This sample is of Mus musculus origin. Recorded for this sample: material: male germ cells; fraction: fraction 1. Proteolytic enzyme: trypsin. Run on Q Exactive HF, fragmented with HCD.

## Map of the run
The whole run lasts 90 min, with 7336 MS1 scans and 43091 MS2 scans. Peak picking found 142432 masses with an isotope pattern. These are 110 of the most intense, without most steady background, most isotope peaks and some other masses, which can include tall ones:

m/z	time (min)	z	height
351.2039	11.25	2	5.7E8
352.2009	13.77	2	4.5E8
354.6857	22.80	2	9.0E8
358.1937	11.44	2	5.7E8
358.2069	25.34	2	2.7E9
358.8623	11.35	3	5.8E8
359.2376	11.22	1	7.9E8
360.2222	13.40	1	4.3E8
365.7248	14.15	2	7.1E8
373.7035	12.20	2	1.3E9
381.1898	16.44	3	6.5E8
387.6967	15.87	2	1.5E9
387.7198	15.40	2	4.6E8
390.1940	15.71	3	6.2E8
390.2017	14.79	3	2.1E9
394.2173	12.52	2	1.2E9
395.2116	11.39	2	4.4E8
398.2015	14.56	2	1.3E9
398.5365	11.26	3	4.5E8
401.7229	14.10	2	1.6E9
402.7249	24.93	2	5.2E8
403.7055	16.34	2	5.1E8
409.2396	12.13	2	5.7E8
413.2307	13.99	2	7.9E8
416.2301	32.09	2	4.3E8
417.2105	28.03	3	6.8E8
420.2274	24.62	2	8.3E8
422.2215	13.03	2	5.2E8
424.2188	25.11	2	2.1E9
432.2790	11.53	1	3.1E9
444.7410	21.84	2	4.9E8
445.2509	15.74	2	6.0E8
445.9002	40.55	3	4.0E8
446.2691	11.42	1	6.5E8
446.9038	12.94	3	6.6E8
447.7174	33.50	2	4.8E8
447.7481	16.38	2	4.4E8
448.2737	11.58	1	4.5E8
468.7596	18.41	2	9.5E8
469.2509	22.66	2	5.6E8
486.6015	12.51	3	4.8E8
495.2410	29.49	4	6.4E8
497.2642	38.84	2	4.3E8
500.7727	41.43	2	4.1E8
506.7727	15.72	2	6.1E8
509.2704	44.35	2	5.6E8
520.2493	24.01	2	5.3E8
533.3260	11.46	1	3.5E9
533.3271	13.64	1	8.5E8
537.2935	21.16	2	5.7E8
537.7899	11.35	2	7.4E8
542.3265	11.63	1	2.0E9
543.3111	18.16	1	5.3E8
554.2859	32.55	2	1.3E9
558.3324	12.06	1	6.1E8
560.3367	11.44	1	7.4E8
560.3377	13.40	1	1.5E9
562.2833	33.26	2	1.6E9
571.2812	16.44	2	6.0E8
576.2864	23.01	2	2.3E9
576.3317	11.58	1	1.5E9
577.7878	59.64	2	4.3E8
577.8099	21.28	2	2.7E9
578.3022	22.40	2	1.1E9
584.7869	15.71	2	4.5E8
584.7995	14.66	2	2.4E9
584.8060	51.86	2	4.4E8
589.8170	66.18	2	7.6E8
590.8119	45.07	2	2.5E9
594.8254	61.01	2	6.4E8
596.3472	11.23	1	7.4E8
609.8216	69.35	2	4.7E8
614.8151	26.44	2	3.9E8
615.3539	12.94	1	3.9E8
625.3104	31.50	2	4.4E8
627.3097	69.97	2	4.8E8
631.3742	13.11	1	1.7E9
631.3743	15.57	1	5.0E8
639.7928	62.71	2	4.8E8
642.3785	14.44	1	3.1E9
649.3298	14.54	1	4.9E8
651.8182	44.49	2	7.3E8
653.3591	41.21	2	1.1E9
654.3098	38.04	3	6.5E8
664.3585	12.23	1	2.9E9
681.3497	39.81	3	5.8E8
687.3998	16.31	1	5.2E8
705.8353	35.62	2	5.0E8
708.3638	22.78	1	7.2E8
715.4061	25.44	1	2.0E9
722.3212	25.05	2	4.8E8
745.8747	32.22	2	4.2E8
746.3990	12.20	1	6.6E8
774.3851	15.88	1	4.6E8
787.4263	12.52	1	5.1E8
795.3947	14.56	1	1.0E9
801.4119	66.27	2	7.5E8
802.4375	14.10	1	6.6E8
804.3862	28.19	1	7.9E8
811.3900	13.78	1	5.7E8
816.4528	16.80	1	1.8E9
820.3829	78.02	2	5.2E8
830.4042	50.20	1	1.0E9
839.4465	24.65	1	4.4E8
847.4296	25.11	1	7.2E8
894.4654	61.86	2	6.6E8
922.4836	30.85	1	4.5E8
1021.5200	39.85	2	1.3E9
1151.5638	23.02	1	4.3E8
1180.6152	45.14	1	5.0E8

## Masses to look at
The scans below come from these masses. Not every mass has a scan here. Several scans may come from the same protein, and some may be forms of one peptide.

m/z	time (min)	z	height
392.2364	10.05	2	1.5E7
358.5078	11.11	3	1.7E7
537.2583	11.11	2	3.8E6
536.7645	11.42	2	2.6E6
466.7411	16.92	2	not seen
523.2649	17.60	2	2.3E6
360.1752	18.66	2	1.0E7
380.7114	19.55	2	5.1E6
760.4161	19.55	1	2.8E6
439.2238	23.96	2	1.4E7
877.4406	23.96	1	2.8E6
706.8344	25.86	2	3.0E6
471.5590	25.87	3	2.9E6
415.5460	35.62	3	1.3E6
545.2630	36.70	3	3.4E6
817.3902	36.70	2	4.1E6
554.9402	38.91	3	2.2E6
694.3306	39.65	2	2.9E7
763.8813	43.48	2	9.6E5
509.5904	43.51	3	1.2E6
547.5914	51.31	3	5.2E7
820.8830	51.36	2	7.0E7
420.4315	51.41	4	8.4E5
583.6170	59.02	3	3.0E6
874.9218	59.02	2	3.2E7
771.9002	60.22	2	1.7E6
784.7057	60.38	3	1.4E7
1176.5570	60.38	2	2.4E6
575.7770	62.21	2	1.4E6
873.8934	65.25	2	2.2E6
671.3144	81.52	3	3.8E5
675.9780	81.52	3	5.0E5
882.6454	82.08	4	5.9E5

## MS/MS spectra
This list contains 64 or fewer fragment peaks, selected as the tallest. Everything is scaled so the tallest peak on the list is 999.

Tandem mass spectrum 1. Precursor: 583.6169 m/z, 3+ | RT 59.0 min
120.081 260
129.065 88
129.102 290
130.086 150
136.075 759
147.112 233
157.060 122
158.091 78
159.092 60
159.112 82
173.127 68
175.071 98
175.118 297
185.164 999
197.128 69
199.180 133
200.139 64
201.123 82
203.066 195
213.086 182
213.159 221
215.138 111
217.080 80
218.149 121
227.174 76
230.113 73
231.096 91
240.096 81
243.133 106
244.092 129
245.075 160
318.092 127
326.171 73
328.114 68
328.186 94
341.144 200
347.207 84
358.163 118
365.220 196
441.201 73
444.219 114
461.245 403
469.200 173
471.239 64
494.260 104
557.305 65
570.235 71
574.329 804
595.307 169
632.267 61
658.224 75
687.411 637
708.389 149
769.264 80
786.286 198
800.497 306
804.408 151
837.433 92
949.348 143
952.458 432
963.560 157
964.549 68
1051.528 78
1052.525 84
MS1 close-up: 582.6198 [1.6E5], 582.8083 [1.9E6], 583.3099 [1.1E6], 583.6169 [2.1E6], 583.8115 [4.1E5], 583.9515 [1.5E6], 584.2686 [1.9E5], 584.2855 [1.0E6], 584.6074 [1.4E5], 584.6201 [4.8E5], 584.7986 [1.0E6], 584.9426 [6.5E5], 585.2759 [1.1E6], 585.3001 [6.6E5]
Assignment: SDDPDQQYLILNTAR
Probability: 99%
Peak identities: immonium Y (136.075), y1-NH3 (158.091), a2 (175.071), y1 (175.118), internal-LI-CO (199.180), b2 (203.066), internal-DP (213.086), internal-LI (227.174), internal-DQ (244.092), b3 (318.092), internal-DDP (328.114), internal-PDQ (341.144), y4-NH3 (444.219), y4 (461.245), internal-PDQQ (469.200), y5-NH3 (557.305), y5 (574.329), internal-PDQQY (632.267), b6 (658.224), y6 (687.411), b7-NH3 (769.264), b7 (786.286), y7 (800.497), b8 (949.348), y8 (963.560)

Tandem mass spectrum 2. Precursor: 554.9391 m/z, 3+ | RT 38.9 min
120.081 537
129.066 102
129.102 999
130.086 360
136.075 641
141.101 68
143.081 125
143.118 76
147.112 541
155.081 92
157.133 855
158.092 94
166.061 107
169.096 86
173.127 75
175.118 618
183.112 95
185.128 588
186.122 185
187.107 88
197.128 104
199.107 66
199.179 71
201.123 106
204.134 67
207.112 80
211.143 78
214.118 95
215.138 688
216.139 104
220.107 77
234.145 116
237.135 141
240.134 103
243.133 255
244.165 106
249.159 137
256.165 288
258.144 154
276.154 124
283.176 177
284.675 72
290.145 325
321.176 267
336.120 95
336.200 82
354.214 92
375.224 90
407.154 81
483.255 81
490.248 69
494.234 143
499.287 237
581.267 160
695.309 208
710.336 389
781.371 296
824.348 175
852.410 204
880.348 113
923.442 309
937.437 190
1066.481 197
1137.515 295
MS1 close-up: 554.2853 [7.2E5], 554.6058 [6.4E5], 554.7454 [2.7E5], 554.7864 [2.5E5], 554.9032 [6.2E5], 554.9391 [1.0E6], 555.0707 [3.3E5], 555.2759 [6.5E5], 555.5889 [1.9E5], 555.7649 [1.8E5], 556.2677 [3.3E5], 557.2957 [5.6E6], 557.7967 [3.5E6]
Assignment: LEPGKAELENSGFDR with an M+1 precursor
Probability: 99%
Peak identities: immonium F (120.081), y1-NH3 (158.092), y1 (175.118), a2 (215.138), b2 (243.133), internal-PGK (283.176), y2 (290.145), internal-PGKA (354.214), internal-SGFD (407.154), internal-PGKAE (483.255), y4 (494.234), y5 (581.267), y6 (695.309), y7 (824.348), y8 (937.437), y9 (1066.481), y10 (1137.515)

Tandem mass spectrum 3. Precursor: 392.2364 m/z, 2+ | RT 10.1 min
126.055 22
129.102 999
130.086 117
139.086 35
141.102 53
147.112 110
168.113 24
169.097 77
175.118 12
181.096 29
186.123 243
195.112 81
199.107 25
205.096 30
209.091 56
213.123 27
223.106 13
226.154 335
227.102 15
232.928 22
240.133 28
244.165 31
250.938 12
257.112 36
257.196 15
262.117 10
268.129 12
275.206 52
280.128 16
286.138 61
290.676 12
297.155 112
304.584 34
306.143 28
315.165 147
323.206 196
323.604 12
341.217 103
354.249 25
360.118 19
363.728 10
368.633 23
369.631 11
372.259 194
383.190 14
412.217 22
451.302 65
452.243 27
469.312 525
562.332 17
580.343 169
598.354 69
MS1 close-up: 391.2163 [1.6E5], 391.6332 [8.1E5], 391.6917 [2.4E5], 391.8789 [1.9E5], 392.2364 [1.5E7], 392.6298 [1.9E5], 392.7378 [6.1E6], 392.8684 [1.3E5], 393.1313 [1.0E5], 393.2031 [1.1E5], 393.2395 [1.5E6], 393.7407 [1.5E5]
Assignment: GKEPPKK
Probability: 99%
Peak identities: y1-H2O (129.102), y1-NH3 (130.086), y1 (147.112), b2-H2O (168.113), b2-NH3 (169.097), b2 (186.123), internal-PP (195.112), internal-EP-CO (199.107), internal-EP-H2O (209.091), internal-PK (226.154), internal-EP (227.102), y2-H2O (257.196), y2 (275.206), y5-H2O++ (290.676), b3-H2O (297.155), b3 (315.165), internal-PPK (323.206), y3-H2O (354.249), y6++ (363.728), y3 (372.259), b4 (412.217), y4-H2O (451.302), y4 (469.312), y5-H2O (580.343), y5 (598.354)

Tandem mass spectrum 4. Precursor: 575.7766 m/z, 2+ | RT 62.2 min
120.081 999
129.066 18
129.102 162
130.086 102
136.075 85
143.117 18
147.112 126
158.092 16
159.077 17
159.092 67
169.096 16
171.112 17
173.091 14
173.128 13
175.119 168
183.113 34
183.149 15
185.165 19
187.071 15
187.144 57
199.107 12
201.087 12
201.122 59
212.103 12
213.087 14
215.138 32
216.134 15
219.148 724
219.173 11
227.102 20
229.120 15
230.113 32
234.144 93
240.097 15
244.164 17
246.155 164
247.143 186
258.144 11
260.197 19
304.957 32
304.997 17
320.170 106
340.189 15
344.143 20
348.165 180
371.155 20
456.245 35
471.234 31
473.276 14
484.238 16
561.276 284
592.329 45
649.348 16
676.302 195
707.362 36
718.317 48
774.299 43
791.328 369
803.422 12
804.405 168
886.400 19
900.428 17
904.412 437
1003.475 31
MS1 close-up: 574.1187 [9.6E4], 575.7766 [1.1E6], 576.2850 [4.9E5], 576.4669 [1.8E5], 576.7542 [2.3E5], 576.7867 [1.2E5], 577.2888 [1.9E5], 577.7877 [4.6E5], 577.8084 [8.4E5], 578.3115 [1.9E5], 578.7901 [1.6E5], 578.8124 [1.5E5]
Assignment: FVLN(+0.98)DWEAR
Probability: 99%
Peak identities: immonium F (120.081), y1-NH3 (158.092), immonium W (159.092), internal-EA-CO (173.091), y1 (175.119), internal-EA (201.087), a2 (219.148), y2 (246.155), b2 (247.143), internal-LN(+0.98)D (344.143), y4 (561.276), y5 (676.302), y6-NH3 (774.299), y6 (791.328), y7-H2O (886.400), y7 (904.412), y8 (1003.475)

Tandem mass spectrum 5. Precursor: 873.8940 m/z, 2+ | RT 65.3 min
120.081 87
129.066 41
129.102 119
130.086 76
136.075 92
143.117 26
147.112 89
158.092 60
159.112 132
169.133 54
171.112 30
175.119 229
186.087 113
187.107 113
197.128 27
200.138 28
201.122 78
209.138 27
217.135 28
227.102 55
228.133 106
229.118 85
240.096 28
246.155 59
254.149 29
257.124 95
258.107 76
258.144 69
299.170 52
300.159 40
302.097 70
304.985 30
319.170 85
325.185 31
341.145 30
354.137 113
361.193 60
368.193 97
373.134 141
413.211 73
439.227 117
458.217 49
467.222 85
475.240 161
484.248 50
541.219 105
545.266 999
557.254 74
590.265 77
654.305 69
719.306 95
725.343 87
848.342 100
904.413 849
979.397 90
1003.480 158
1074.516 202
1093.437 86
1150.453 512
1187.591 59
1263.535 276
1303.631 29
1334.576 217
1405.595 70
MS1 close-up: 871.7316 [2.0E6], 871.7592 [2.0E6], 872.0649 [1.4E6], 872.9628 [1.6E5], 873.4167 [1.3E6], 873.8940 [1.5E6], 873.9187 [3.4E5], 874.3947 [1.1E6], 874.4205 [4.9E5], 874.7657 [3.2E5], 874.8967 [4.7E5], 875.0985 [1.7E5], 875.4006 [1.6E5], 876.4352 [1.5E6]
Assignment: GGINAALGNMEEDNWR
Probability: 99%
Peak identities: y1-NH3 (158.092), y1 (175.119), a3 (200.138), b3 (228.133), internal-NAA (257.124), internal-INA (299.170), y2 (361.193), b5 (413.211), y3-NH3 (458.217), b6-NH3 (467.222), y3 (475.240), b6 (484.248), y4 (590.265), y5 (719.306), y6 (848.342), y7 (979.397), y8 (1093.437), y9 (1150.453), y10 (1263.535), y11 (1334.576), y12 (1405.595)

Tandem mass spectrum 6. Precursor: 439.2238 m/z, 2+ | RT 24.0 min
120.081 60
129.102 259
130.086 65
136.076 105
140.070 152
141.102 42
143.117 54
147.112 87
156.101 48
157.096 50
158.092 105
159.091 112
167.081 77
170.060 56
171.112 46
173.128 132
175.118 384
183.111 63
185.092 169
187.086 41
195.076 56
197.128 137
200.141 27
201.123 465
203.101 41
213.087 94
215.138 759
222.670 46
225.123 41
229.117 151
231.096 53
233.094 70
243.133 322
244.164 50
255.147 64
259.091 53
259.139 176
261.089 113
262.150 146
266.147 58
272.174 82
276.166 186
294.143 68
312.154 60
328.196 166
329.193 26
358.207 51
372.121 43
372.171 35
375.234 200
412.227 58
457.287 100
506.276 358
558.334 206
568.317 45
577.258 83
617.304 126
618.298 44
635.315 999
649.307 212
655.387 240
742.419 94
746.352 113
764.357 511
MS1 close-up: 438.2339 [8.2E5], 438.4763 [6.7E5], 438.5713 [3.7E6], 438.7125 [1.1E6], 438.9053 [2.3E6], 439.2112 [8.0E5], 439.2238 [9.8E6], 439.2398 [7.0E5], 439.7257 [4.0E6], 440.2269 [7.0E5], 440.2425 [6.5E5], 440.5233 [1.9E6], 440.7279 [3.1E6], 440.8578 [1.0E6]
Assignment: LEEMVTR
Probability: 99%
Peak identities: y1-NH3 (158.092), internal-VT-CO (173.128), y1 (175.118), internal-VT-H2O (183.111), internal-VT (201.123), a2 (215.138), b2-H2O (225.123), internal-EM-CO (233.094), b2 (243.133), internal-EE (259.091), y2-NH3 (259.139), internal-EM (261.089), y2 (276.166), y3-NH3 (358.207), b3 (372.171), y3 (375.234), y4 (506.276), y5-H2O (617.304), y5 (635.315), y6-H2O (746.352), y6 (764.357)
Further peaks fit a co-eluting peptide: ETVELSPTGRPK, 3+, precursor 438.57. Ions: y1 (147.112), b2 (231.096), y2 (244.164), y4 (457.287), y5 (558.334), y6 (655.387), y7 (742.419)

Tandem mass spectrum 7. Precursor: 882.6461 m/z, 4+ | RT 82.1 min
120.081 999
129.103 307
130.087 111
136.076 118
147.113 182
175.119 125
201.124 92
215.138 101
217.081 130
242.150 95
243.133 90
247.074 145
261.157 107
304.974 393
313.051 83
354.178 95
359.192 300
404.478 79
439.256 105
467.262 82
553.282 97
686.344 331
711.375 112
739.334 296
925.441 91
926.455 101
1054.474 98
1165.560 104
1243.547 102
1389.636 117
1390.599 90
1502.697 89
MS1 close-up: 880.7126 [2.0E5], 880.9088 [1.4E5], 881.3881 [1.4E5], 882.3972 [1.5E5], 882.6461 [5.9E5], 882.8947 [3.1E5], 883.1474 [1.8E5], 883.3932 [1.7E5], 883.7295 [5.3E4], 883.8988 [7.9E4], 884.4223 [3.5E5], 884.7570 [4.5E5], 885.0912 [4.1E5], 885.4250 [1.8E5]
Assignment: MN(+0.98)GQLNGFHEAFIEEGTFLFTSESVGEGHPDK with an M+2 precursor
Probability: 85%
Other candidates: something else 15%
Peak identities: immonium F (120.081), y1-H2O (129.103), y1-NH3 (130.087), y1 (147.113), internal-IE-CO (215.138), internal-SE (217.081), internal-QL (242.150), internal-IE (243.133), b2 (247.074), y3 (359.192), y5 (553.282), y7 (739.334), y9 (925.441), y10 (1054.474), y13 (1389.636), y14 (1502.697)

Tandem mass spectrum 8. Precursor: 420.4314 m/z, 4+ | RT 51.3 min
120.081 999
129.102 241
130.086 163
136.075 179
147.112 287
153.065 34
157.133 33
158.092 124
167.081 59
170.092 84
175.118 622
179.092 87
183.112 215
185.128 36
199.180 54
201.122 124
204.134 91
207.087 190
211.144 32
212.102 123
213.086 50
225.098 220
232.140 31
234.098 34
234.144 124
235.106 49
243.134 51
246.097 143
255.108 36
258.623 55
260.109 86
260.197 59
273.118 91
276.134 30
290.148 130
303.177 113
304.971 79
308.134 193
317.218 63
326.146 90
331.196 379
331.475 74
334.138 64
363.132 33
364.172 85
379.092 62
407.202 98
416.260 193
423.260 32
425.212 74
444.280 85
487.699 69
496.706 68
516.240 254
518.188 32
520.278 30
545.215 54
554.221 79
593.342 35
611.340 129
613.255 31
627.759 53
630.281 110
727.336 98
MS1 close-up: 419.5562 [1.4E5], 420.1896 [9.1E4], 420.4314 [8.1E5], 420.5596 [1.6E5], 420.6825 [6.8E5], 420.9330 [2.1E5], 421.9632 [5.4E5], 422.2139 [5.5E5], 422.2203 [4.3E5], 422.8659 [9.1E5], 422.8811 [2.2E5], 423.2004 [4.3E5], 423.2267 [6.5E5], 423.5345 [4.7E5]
Assignment: HSTVFDNLPNPEDR with a calcium ion in place of two protons (+37.947 Da); the site is not settled
Probability: 90%
Peak identities: immonium F (120.081), y1-NH3 (158.092), y1 (175.118), internal-TV-H2O (183.112), internal-TV (201.122), b2-H2O (207.087), internal-LP (211.144), internal-PN (212.102), b2 (225.098), y4++ (258.623), y2-NH3 (273.118), y2 (290.148), b3-H2O (308.134), b3 (326.146), b6++ (363.132), y6++ (364.172), b4-H2O (407.202), b4 (425.212), y4 (516.240), y9-H2O++ (545.215), y9++ (554.221), y5-NH3 (613.255), y10++ (627.759), y5 (630.281), y6 (727.336)

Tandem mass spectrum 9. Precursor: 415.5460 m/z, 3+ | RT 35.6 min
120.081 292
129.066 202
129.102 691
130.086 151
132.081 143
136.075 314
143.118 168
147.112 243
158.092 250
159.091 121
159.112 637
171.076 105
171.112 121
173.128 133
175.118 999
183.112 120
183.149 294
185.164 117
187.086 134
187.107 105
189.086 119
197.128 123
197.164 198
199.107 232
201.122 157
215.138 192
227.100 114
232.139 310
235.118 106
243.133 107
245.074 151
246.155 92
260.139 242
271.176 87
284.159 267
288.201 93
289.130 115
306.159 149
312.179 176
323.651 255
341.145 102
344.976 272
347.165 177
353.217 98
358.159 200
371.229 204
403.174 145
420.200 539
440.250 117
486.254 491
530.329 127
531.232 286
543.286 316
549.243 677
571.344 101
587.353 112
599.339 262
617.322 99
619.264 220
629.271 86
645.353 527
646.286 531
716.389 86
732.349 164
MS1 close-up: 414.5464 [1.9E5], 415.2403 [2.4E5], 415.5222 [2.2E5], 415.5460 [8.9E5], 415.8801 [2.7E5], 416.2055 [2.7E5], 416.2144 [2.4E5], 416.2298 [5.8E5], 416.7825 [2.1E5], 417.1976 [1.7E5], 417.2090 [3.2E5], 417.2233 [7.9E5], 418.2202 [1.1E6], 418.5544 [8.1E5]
Assignment: KLEDLPENMR
Probability: 99%
Peak identities: y1-NH3 (158.092), y1 (175.118), b4-NH3++ (235.118), y2-NH3 (289.130), y2 (306.159), y5++ (323.651), internal-PEN (341.145), b3-H2O (353.217), internal-LED (358.159), b3 (371.229), y3-NH3 (403.174), y3 (420.200), b4 (486.254), y4-H2O (531.232), y4 (549.243), a5 (571.344), b5 (599.339), y5-NH3 (629.271)

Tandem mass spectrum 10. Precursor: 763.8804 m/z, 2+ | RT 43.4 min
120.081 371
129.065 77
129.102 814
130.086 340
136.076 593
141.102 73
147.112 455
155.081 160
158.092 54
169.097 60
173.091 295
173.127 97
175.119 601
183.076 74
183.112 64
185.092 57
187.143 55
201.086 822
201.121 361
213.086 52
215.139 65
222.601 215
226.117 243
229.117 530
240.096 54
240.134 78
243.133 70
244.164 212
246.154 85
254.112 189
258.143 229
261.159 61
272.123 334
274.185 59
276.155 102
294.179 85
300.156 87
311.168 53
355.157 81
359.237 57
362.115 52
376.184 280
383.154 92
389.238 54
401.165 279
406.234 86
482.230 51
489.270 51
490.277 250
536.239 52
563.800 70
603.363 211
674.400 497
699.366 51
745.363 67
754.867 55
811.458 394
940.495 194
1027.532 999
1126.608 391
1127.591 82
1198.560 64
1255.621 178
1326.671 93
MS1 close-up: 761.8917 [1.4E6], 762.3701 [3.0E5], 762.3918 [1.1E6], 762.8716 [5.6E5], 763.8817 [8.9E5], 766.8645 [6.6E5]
Assignment: EAAEVSEHAIMLAR
Probability: 99%
Peak identities: y1-NH3 (158.092), a2 (173.091), y1 (175.119), b2-H2O (183.076), b2 (201.086), internal-EV-CO (201.121), internal-EV (229.117), y2 (246.154), b3-H2O (254.112), b3 (272.123), internal-AEV (300.156), y3 (359.237), b4-H2O (383.154), b4 (401.165), y7++ (406.234), b5-H2O (482.230), y4 (490.277), y10++ (563.800), y5 (603.363), y6 (674.400), y13++ (699.366), prec-H2O++ (754.867), y7 (811.458), y8 (940.495), y9 (1027.532), y10 (1126.608), y12 (1326.671)

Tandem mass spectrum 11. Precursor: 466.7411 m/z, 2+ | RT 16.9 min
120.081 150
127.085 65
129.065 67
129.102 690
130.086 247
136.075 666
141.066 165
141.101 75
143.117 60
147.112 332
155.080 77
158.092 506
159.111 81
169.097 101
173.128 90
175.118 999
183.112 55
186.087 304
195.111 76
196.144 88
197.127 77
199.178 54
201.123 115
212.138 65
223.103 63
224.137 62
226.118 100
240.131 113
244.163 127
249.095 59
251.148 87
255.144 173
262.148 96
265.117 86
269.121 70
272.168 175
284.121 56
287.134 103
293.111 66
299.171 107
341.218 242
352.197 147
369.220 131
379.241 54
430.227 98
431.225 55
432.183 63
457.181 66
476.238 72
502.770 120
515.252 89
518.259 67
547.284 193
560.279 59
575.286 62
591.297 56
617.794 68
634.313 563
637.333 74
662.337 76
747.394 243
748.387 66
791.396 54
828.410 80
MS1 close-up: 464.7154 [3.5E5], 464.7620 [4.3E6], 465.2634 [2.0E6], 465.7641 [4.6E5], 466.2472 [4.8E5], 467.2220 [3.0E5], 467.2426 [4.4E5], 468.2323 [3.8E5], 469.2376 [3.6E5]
Assignment: NAISATAER
Probability: 99%
Peak identities: a2 (158.092), y1 (175.118), b2 (186.087), y2-NH3 (287.134), b3 (299.171), y4 (476.238), y5 (547.284), y6 (634.313), y7 (747.394)

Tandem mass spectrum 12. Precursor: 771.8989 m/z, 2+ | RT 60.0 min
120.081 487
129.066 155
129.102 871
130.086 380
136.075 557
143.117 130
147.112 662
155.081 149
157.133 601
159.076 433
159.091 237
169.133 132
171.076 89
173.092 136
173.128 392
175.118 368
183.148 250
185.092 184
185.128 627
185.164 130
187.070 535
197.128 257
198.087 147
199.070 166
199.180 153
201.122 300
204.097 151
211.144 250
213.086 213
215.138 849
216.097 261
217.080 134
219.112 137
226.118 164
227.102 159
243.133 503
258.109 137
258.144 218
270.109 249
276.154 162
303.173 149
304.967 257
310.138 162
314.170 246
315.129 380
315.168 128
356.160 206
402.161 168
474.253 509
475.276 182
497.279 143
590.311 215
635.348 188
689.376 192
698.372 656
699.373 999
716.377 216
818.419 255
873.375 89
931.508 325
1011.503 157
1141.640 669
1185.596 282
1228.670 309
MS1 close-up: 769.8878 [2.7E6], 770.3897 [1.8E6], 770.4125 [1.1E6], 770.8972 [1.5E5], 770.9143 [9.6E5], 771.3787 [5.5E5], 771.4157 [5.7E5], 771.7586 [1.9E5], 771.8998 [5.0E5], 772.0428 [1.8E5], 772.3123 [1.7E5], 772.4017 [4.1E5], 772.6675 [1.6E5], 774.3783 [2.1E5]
Assignment: DAQSPLLEVDAASVK
Probability: 99%
Peak identities: y1-H2O (129.102), y1-NH3 (130.086), y1 (147.112), a2 (159.076), b2 (187.070), internal-DAA (258.109), internal-ASV (258.144), b3 (315.129), b4 (402.161), y6 (590.311), y7 (689.376), y8 (818.419), y9 (931.508), y11 (1141.640), y12 (1228.670)

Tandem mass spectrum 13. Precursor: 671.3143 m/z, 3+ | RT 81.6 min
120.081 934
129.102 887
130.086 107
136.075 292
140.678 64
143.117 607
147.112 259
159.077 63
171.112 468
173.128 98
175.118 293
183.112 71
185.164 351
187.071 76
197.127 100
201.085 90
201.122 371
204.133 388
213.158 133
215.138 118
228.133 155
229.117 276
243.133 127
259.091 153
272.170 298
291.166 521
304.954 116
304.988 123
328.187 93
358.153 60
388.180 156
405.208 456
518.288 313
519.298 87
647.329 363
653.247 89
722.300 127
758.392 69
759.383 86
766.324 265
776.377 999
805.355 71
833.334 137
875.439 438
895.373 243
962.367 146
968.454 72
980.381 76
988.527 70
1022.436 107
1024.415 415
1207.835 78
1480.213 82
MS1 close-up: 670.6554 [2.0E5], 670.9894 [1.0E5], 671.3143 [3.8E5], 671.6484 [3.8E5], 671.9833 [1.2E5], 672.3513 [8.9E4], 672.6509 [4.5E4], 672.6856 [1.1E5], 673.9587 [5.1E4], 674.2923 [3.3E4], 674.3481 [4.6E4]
Assignment: VAGTGEGGLEELVEELNSGK plus an aluminium ion in place of three protons (+23.958 Da), site not determined
Probability: 90%
Peak identities: y1-H2O (129.102), y1-NH3 (130.086), a2 (143.117), y1 (147.112), internal-GT (159.077), b2 (171.112), internal-LV-CO (185.164), internal-VE-CO (201.122), y2 (204.133), internal-LV (213.158), internal-LE-CO (215.138), b3 (228.133), internal-VE (229.117), internal-LE (243.133), internal-EE (259.091), y3 (291.166), y4-NH3 (388.180), y4 (405.208), y5 (518.288), y6 (647.329), b8 (653.247), b9 (766.324), y7 (776.377), y15-NH3++ (805.355), y8 (875.439), b10 (895.373), y9 (988.527), b11 (1024.415)

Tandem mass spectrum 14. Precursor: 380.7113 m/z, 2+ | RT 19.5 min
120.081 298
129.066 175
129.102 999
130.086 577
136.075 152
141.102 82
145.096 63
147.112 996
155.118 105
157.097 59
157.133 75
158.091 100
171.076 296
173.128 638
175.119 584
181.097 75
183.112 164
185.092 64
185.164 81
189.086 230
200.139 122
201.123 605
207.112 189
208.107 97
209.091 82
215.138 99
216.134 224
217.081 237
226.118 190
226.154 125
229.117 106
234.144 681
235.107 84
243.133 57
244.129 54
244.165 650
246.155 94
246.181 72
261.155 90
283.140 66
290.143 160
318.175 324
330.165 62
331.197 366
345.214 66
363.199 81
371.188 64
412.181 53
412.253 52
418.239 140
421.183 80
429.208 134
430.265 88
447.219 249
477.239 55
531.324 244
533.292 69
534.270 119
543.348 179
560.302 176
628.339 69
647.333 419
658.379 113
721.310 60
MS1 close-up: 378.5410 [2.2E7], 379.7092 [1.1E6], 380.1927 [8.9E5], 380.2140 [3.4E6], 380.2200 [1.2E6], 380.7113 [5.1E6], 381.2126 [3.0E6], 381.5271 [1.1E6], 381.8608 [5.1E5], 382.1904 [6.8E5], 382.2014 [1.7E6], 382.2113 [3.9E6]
Assignment: ISIEGNK
Probability: 90%
Other candidates: LSLEGNK 5%
Peak identities (top candidate): y1-H2O (129.102), y1-NH3 (130.086), y1 (147.112), a2 (173.128), b2-H2O (183.112), b2 (201.123), y2-NH3 (244.129), y2 (261.155), y3 (318.175), internal-SIE (330.165), y4-H2O (429.208), y4 (447.219), y5 (560.302), y6 (647.333)

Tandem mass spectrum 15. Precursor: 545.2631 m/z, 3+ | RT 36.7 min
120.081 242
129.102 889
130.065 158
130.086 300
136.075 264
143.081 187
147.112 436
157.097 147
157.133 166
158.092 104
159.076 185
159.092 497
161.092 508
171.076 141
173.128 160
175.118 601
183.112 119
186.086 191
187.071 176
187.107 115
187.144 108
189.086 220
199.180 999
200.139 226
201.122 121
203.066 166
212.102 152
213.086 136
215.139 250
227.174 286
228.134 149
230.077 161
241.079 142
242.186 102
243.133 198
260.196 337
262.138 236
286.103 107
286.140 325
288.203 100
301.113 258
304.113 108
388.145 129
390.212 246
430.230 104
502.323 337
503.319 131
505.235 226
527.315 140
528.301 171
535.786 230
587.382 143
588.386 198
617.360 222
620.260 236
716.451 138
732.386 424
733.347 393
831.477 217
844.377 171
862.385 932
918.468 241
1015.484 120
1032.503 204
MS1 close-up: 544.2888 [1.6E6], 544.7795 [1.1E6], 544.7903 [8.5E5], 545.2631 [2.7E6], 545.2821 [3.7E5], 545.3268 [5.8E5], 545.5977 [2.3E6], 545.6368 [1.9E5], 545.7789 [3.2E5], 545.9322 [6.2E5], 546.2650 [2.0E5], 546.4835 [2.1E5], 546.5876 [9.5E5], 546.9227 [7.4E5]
Assignment: TSDANINWN(+0.98)NLKDK
Probability: 95%
Peak identities: y1-H2O (129.102), y1-NH3 (130.086), y1 (147.112), immonium W (159.092), a2 (161.092), b2-H2O (171.076), y3-NH3++ (187.107), b2 (189.086), y2 (262.138), b3-H2O (286.103), internal-DAN (301.113), b3 (304.113), internal-SDAN (388.145), y4 (503.319), y5 (617.360), y6 (732.386), y7 (918.468), y8-NH3 (1015.484), y8 (1032.503)

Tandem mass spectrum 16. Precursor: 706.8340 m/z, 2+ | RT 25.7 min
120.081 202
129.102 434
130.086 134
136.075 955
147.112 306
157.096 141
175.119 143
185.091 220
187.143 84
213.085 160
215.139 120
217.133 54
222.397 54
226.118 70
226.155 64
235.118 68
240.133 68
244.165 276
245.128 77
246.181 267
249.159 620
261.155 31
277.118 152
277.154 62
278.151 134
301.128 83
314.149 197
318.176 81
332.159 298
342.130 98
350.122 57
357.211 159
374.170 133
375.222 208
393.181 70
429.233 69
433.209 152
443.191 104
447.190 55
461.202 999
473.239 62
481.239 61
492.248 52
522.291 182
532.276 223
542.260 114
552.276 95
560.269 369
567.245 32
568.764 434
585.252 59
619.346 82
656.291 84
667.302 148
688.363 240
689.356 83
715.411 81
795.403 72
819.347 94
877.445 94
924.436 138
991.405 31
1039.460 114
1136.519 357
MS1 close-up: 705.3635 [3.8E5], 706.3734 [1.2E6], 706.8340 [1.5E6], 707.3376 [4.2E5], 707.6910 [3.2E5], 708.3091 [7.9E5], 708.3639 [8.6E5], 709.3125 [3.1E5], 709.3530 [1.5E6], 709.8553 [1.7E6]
Assignment: YLPDEKDAYGNK
Probability: 99%
Peak identities: y1-H2O (129.102), y1-NH3 (130.086), immonium Y (136.075), y1 (147.112), a2 (249.159), y2 (261.155), b2 (277.154), y3 (318.176), internal-PDE (342.130), y4 (481.239), y5 (552.276), y10++ (568.764), internal-PDEKD (585.252), internal-PDEKDA (656.291), y6 (667.302), y7 (795.403), y8 (924.436), y9 (1039.460), y10 (1136.519)

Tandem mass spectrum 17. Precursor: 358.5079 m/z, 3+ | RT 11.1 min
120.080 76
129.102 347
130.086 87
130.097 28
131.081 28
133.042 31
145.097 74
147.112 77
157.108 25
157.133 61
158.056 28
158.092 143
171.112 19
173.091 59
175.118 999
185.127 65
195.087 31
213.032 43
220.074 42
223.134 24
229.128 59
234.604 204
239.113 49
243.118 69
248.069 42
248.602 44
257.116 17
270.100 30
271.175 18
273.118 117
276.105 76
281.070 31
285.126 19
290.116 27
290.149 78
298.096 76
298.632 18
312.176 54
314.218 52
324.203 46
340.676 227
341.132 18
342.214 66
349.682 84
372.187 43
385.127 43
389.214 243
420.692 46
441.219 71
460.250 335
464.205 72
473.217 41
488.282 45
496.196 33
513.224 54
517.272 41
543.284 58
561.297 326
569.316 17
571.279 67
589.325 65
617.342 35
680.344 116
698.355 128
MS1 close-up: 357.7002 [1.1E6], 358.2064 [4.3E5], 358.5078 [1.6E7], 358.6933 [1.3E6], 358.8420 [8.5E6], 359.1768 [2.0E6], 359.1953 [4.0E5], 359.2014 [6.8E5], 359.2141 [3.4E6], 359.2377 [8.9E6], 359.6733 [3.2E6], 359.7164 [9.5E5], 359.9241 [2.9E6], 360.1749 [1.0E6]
Assignment: KSC(+57.02)HTAVDR
Probability: 99%
Peak identities: immonium C(cam) (133.042), internal-TA-CO (145.097), y1-H2O (157.108), y1-NH3 (158.092), internal-AV (171.112), internal-TA (173.091), y1 (175.118), internal-SC(+57.02)-CO (220.074), internal-HT (239.113), internal-SC(+57.02) (248.069), b4-NH3++ (248.602), b4++ (257.116), internal-C(+57.02)H-CO (270.100), y2-NH3 (273.118), y2 (290.149), internal-C(+57.02)H (298.096), b5-H2O++ (298.632), y6-H2O++ (340.676), y6++ (349.682), y3-NH3 (372.187), internal-SC(+57.02)H (385.127), y3 (389.214), y7-H2O++ (420.692), y4 (460.250), y8-H2O++ (464.205), y8++ (473.217), b4-NH3 (496.196), b4 (513.224), y5-H2O (543.284), y5 (561.297), y6-H2O (680.344), y6 (698.355)

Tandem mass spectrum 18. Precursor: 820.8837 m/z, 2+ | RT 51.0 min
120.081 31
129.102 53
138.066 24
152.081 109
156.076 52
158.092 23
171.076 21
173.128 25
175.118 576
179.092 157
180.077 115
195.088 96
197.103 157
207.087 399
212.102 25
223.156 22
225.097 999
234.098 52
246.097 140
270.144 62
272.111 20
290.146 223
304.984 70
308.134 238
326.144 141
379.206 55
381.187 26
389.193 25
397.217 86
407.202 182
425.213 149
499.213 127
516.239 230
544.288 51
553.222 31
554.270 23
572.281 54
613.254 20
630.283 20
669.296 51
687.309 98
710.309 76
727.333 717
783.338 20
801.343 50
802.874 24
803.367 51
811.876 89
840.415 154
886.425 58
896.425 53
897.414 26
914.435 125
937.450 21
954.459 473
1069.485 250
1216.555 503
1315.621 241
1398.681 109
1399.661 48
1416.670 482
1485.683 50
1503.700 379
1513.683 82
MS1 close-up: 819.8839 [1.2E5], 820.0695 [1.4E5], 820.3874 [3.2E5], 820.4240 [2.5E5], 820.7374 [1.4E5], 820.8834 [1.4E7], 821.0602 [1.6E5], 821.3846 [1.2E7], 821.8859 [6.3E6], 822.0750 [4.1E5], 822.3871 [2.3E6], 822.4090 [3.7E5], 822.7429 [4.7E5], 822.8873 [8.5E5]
Against scan 8, this peptide measures about 37.94 Da lighter. Recurring here: scan 8's b2, b3, b4, y1, y2, y4, y5 and y6.
Assignment: HSTVFDNLPNPEDR
Probability: 99%
Peak identities: immonium F (120.081), y1-NH3 (158.092), y1 (175.118), a2 (197.103), b2-H2O (207.087), internal-PN (212.102), b2 (225.097), y2 (290.146), b3-H2O (308.134), b3 (326.144), a4 (397.217), b4-H2O (407.202), b4 (425.213), y4-NH3 (499.213), y4 (516.239), a5 (544.288), internal-PNPED (553.222), b5-H2O (554.270), b5 (572.281), y5-NH3 (613.254), y5 (630.283), b6-H2O (669.296), b6 (687.309), y6-NH3 (710.309), y6 (727.333), b7-H2O (783.338), b7 (801.343), prec-H2O++ (811.876), y7 (840.415), b8-H2O (896.425), b8-NH3 (897.414), b8 (914.435), y8 (954.459), y9 (1069.485), y10 (1216.555), y11 (1315.621), y12 (1416.670), y13-H2O (1485.683), y13 (1503.700)

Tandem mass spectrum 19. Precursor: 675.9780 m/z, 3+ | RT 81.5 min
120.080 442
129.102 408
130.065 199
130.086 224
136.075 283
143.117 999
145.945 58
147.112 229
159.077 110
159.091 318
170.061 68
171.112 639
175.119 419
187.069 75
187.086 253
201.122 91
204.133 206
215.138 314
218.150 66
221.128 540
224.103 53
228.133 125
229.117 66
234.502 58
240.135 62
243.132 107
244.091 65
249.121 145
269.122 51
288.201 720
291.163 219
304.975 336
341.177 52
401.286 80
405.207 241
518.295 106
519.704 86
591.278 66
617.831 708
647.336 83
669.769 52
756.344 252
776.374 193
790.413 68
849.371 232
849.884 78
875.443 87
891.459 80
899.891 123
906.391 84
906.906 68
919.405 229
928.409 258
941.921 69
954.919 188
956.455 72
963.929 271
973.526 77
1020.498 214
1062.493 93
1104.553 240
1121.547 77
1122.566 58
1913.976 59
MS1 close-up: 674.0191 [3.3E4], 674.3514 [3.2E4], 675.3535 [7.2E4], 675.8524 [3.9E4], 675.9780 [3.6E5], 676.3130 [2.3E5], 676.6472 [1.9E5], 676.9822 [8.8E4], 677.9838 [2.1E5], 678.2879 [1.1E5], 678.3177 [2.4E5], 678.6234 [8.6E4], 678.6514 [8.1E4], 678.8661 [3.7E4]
Against scan 13, this peptide measures about 13.99 Da heavier. Shared peaks include scan 13's y1, y2, y3, y4, y5, y6, y7 and y8.
Assignment: VAGTGEGGLEELVEELNSGK with a calcium ion in place of two protons (+37.947 Da) (unlocalised)
Probability: 90%
Peak identities: y1-H2O (129.102), y1-NH3 (130.086), a2 (143.117), y1 (147.112), b2 (171.112), y2 (204.133), b3 (228.133), internal-GEG (244.091), y3 (291.163), y4 (405.207), y5 (518.295), y6 (647.336), y14++ (756.344), y7 (776.374), y16++ (849.371), y8 (875.443), y17++ (899.891), y18-H2O++ (919.405), y18++ (928.409), y19-H2O++ (954.919), y19++ (963.929)

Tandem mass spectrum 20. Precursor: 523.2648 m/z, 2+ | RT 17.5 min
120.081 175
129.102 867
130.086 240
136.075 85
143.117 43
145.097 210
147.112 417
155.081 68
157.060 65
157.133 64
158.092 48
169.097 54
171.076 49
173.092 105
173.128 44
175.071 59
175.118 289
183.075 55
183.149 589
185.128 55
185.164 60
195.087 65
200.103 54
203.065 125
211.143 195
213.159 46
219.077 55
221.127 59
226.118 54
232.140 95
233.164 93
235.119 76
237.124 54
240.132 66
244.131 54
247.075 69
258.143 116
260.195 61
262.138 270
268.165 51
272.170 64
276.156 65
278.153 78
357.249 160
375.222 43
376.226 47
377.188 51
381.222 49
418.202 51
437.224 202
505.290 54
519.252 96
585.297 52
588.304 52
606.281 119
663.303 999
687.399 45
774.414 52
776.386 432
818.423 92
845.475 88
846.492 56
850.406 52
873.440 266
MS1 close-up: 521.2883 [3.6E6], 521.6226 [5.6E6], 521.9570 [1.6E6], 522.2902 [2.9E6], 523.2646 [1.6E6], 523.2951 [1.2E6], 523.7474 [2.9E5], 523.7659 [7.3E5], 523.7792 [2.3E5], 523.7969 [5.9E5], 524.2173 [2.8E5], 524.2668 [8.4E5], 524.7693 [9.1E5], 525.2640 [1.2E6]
Assignment: TAPLGSTGEGR
Probability: 99%
Peak identities: a2 (145.097), b2-H2O (155.081), y1-NH3 (158.092), b2 (173.092), y1 (175.118), y2 (232.140), internal-LGS-H2O (240.132), internal-LGS (258.143), internal-PLG (268.165), y4 (418.202), y9++ (437.224), y5 (519.252), y6 (606.281), y7 (663.303), y8 (776.386), y9 (873.440)

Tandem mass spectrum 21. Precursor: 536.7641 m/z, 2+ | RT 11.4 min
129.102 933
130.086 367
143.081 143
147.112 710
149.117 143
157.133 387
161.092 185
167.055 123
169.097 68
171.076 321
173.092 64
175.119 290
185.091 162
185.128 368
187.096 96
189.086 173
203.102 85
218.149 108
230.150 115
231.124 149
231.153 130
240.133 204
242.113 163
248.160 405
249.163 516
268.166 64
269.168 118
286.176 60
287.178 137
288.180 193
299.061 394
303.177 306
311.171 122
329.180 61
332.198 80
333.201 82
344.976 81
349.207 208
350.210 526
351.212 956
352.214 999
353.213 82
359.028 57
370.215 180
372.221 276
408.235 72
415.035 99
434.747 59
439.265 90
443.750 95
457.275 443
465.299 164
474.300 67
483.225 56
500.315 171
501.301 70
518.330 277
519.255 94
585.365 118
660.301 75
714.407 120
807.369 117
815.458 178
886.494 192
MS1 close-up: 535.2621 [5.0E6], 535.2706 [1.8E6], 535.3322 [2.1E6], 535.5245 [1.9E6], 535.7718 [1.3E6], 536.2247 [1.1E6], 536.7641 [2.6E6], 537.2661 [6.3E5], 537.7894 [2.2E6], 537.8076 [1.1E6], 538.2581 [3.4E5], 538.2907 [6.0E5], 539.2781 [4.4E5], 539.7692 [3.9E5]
Assignment: no confident match

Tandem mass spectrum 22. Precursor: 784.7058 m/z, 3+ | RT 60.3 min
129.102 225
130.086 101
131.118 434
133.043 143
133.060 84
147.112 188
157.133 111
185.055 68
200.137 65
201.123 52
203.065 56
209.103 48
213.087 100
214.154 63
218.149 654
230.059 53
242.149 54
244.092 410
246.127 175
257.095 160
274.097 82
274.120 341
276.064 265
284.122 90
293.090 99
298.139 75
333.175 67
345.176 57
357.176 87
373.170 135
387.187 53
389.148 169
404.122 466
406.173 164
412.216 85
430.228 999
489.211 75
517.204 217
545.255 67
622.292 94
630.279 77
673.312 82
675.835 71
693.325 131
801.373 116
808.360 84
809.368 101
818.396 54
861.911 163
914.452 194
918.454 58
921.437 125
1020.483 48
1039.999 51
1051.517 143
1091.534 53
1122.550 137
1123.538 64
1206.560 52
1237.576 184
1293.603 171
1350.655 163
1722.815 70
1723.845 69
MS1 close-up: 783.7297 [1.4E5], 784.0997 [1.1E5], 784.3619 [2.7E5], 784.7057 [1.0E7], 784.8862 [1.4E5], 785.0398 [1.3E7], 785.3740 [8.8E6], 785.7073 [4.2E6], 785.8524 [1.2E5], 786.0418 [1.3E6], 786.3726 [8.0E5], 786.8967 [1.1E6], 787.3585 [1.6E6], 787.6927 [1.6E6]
Assignment: IC(+57.02)DQISDAVLDAHLQQDPDAK
Probability: 99%
Peak identities: y1-H2O (129.102), y1-NH3 (130.086), immonium C(cam) (133.043), y1 (147.112), internal-SD-H2O (185.055), y2-H2O (200.137), y2-NH3 (201.123), internal-SD (203.065), internal-AH (209.103), internal-DP (213.087), internal-QI-CO (214.154), y2 (218.149), internal-QI (242.149), internal-DQ (244.092), a2 (246.127), b2 (274.120), internal-C(+57.02)D (276.064), internal-PDA (284.122), y3 (333.175), internal-DQI (357.176), internal-SDAV (373.170), internal-ISDA (387.187), b3 (389.148), internal-C(+57.02)DQ (404.122), y4-H2O (412.216), y4 (430.228), a4 (489.211), b4 (517.204), y5 (545.255), b5 (630.279), y6 (673.312), y12++ (675.835), y7 (801.373), y15++ (818.396), y16++ (861.911), y8 (914.452), y17++ (918.454), y19++ (1039.999), y9 (1051.517), y10 (1122.550), y11 (1237.576), y12 (1350.655), y16 (1722.815)

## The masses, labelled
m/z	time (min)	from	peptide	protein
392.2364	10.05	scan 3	GKEPPKK	Hnrnpdl
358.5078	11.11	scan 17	KSC(+57.02)HTAVDR	TF of Bos taurus, a contaminant
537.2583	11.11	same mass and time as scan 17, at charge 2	KSC(+57.02)HTAVDR	TF of Bos taurus, a contaminant
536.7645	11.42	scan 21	unlabelled	-
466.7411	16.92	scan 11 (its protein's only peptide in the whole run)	NAISATAER	Usp37 (rests on one peptide)
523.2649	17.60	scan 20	TAPLGSTGEGR	Rel
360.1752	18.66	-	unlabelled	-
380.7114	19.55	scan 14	ISIEGNK	Iws1 (or a close relative)
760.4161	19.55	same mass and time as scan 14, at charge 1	ISIEGNK	Iws1 (or a close relative)
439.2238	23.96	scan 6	LEEMVTR	Tsg101
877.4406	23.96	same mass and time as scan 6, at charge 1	LEEMVTR	Tsg101
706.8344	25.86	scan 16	YLPDEKDAYGNK	Rel
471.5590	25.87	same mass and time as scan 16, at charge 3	YLPDEKDAYGNK	Rel
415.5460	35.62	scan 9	KLEDLPENMR	Tasor
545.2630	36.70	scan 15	TSDANINWN(+0.98)NLKDK	TF of Bos taurus, a contaminant
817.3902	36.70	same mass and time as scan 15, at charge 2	TSDANINWN(+0.98)NLKDK	TF of Bos taurus, a contaminant
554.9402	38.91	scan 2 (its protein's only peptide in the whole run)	LEPGKAELENSGFDR with an M+1 precursor	Usp37 (rests on one peptide)
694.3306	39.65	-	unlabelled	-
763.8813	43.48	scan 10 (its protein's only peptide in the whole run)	EAAEVSEHAIMLAR	Heatr5a (rests on one peptide)
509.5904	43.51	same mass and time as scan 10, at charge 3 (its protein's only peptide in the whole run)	EAAEVSEHAIMLAR	Heatr5a (rests on one peptide)
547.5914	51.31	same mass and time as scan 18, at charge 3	HSTVFDNLPNPEDR	TF of Bos taurus, a contaminant
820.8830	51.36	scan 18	HSTVFDNLPNPEDR	TF of Bos taurus, a contaminant
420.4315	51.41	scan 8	HSTVFDNLPNPEDR with a calcium ion in place of two protons (+37.947 Da) (unlocalised)	TF of Bos taurus, a contaminant
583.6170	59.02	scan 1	SDDPDQQYLILNTAR	Vps35
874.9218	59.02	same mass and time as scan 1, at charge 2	SDDPDQQYLILNTAR	Vps35
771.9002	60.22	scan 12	DAQSPLLEVDAASVK	Tasor
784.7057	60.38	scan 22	IC(+57.02)DQISDAVLDAHLQQDPDAK	Mat2a
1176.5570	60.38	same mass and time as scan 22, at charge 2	IC(+57.02)DQISDAVLDAHLQQDPDAK	Mat2a
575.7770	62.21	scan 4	FVLN(+0.98)DWEAR	Rel
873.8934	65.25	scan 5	GGINAALGNMEEDNWR	Sdha
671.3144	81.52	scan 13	VAGTGEGGLEELVEELNSGK and an aluminium ion in place of three protons (+23.958 Da), position not fixed by the fragments	Dbnl
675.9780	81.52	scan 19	VAGTGEGGLEELVEELNSGK and a calcium ion in place of two protons (+37.947 Da), position not fixed by the fragments	Dbnl
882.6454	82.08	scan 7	MN(+0.98)GQLNGFHEAFIEEGTFLFTSESVGEGHPDK with an M+2 precursor	Mat2a

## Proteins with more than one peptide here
- Scans 2 and 11: 2 peptides of Ubiquitin carboxyl-terminal hydrolase 37 (Usp37, Q8C0R0). These scans cover residues 412-420 and 688-702 of its 979 residues.
- Scans 4, 16 and 20: 3 peptides of Proto-oncogene c-Rel (Rel, P15307). These scans cover residues 220-228, 279-290 and 316-326 of its 587 residues.
- Scans 7 and 22: 2 peptides of S-adenosylmethionine synthase isoform type-2 (Mat2a, Q3THS6). These scans cover residues 1-53 of its 395 residues.
- Scans 8, 15, 17 and 18: 3 peptides of Serotransferrin (TF, Q29443, Bos taurus), a common contaminant. These scans cover residues 230-243 and 457-479 of its 704 residues.
- Scans 9 and 12: 2 peptides of Protein TASOR (Tasor, Q69ZR9). These scans cover residues 708-717 and 833-847 of its 1610 residues.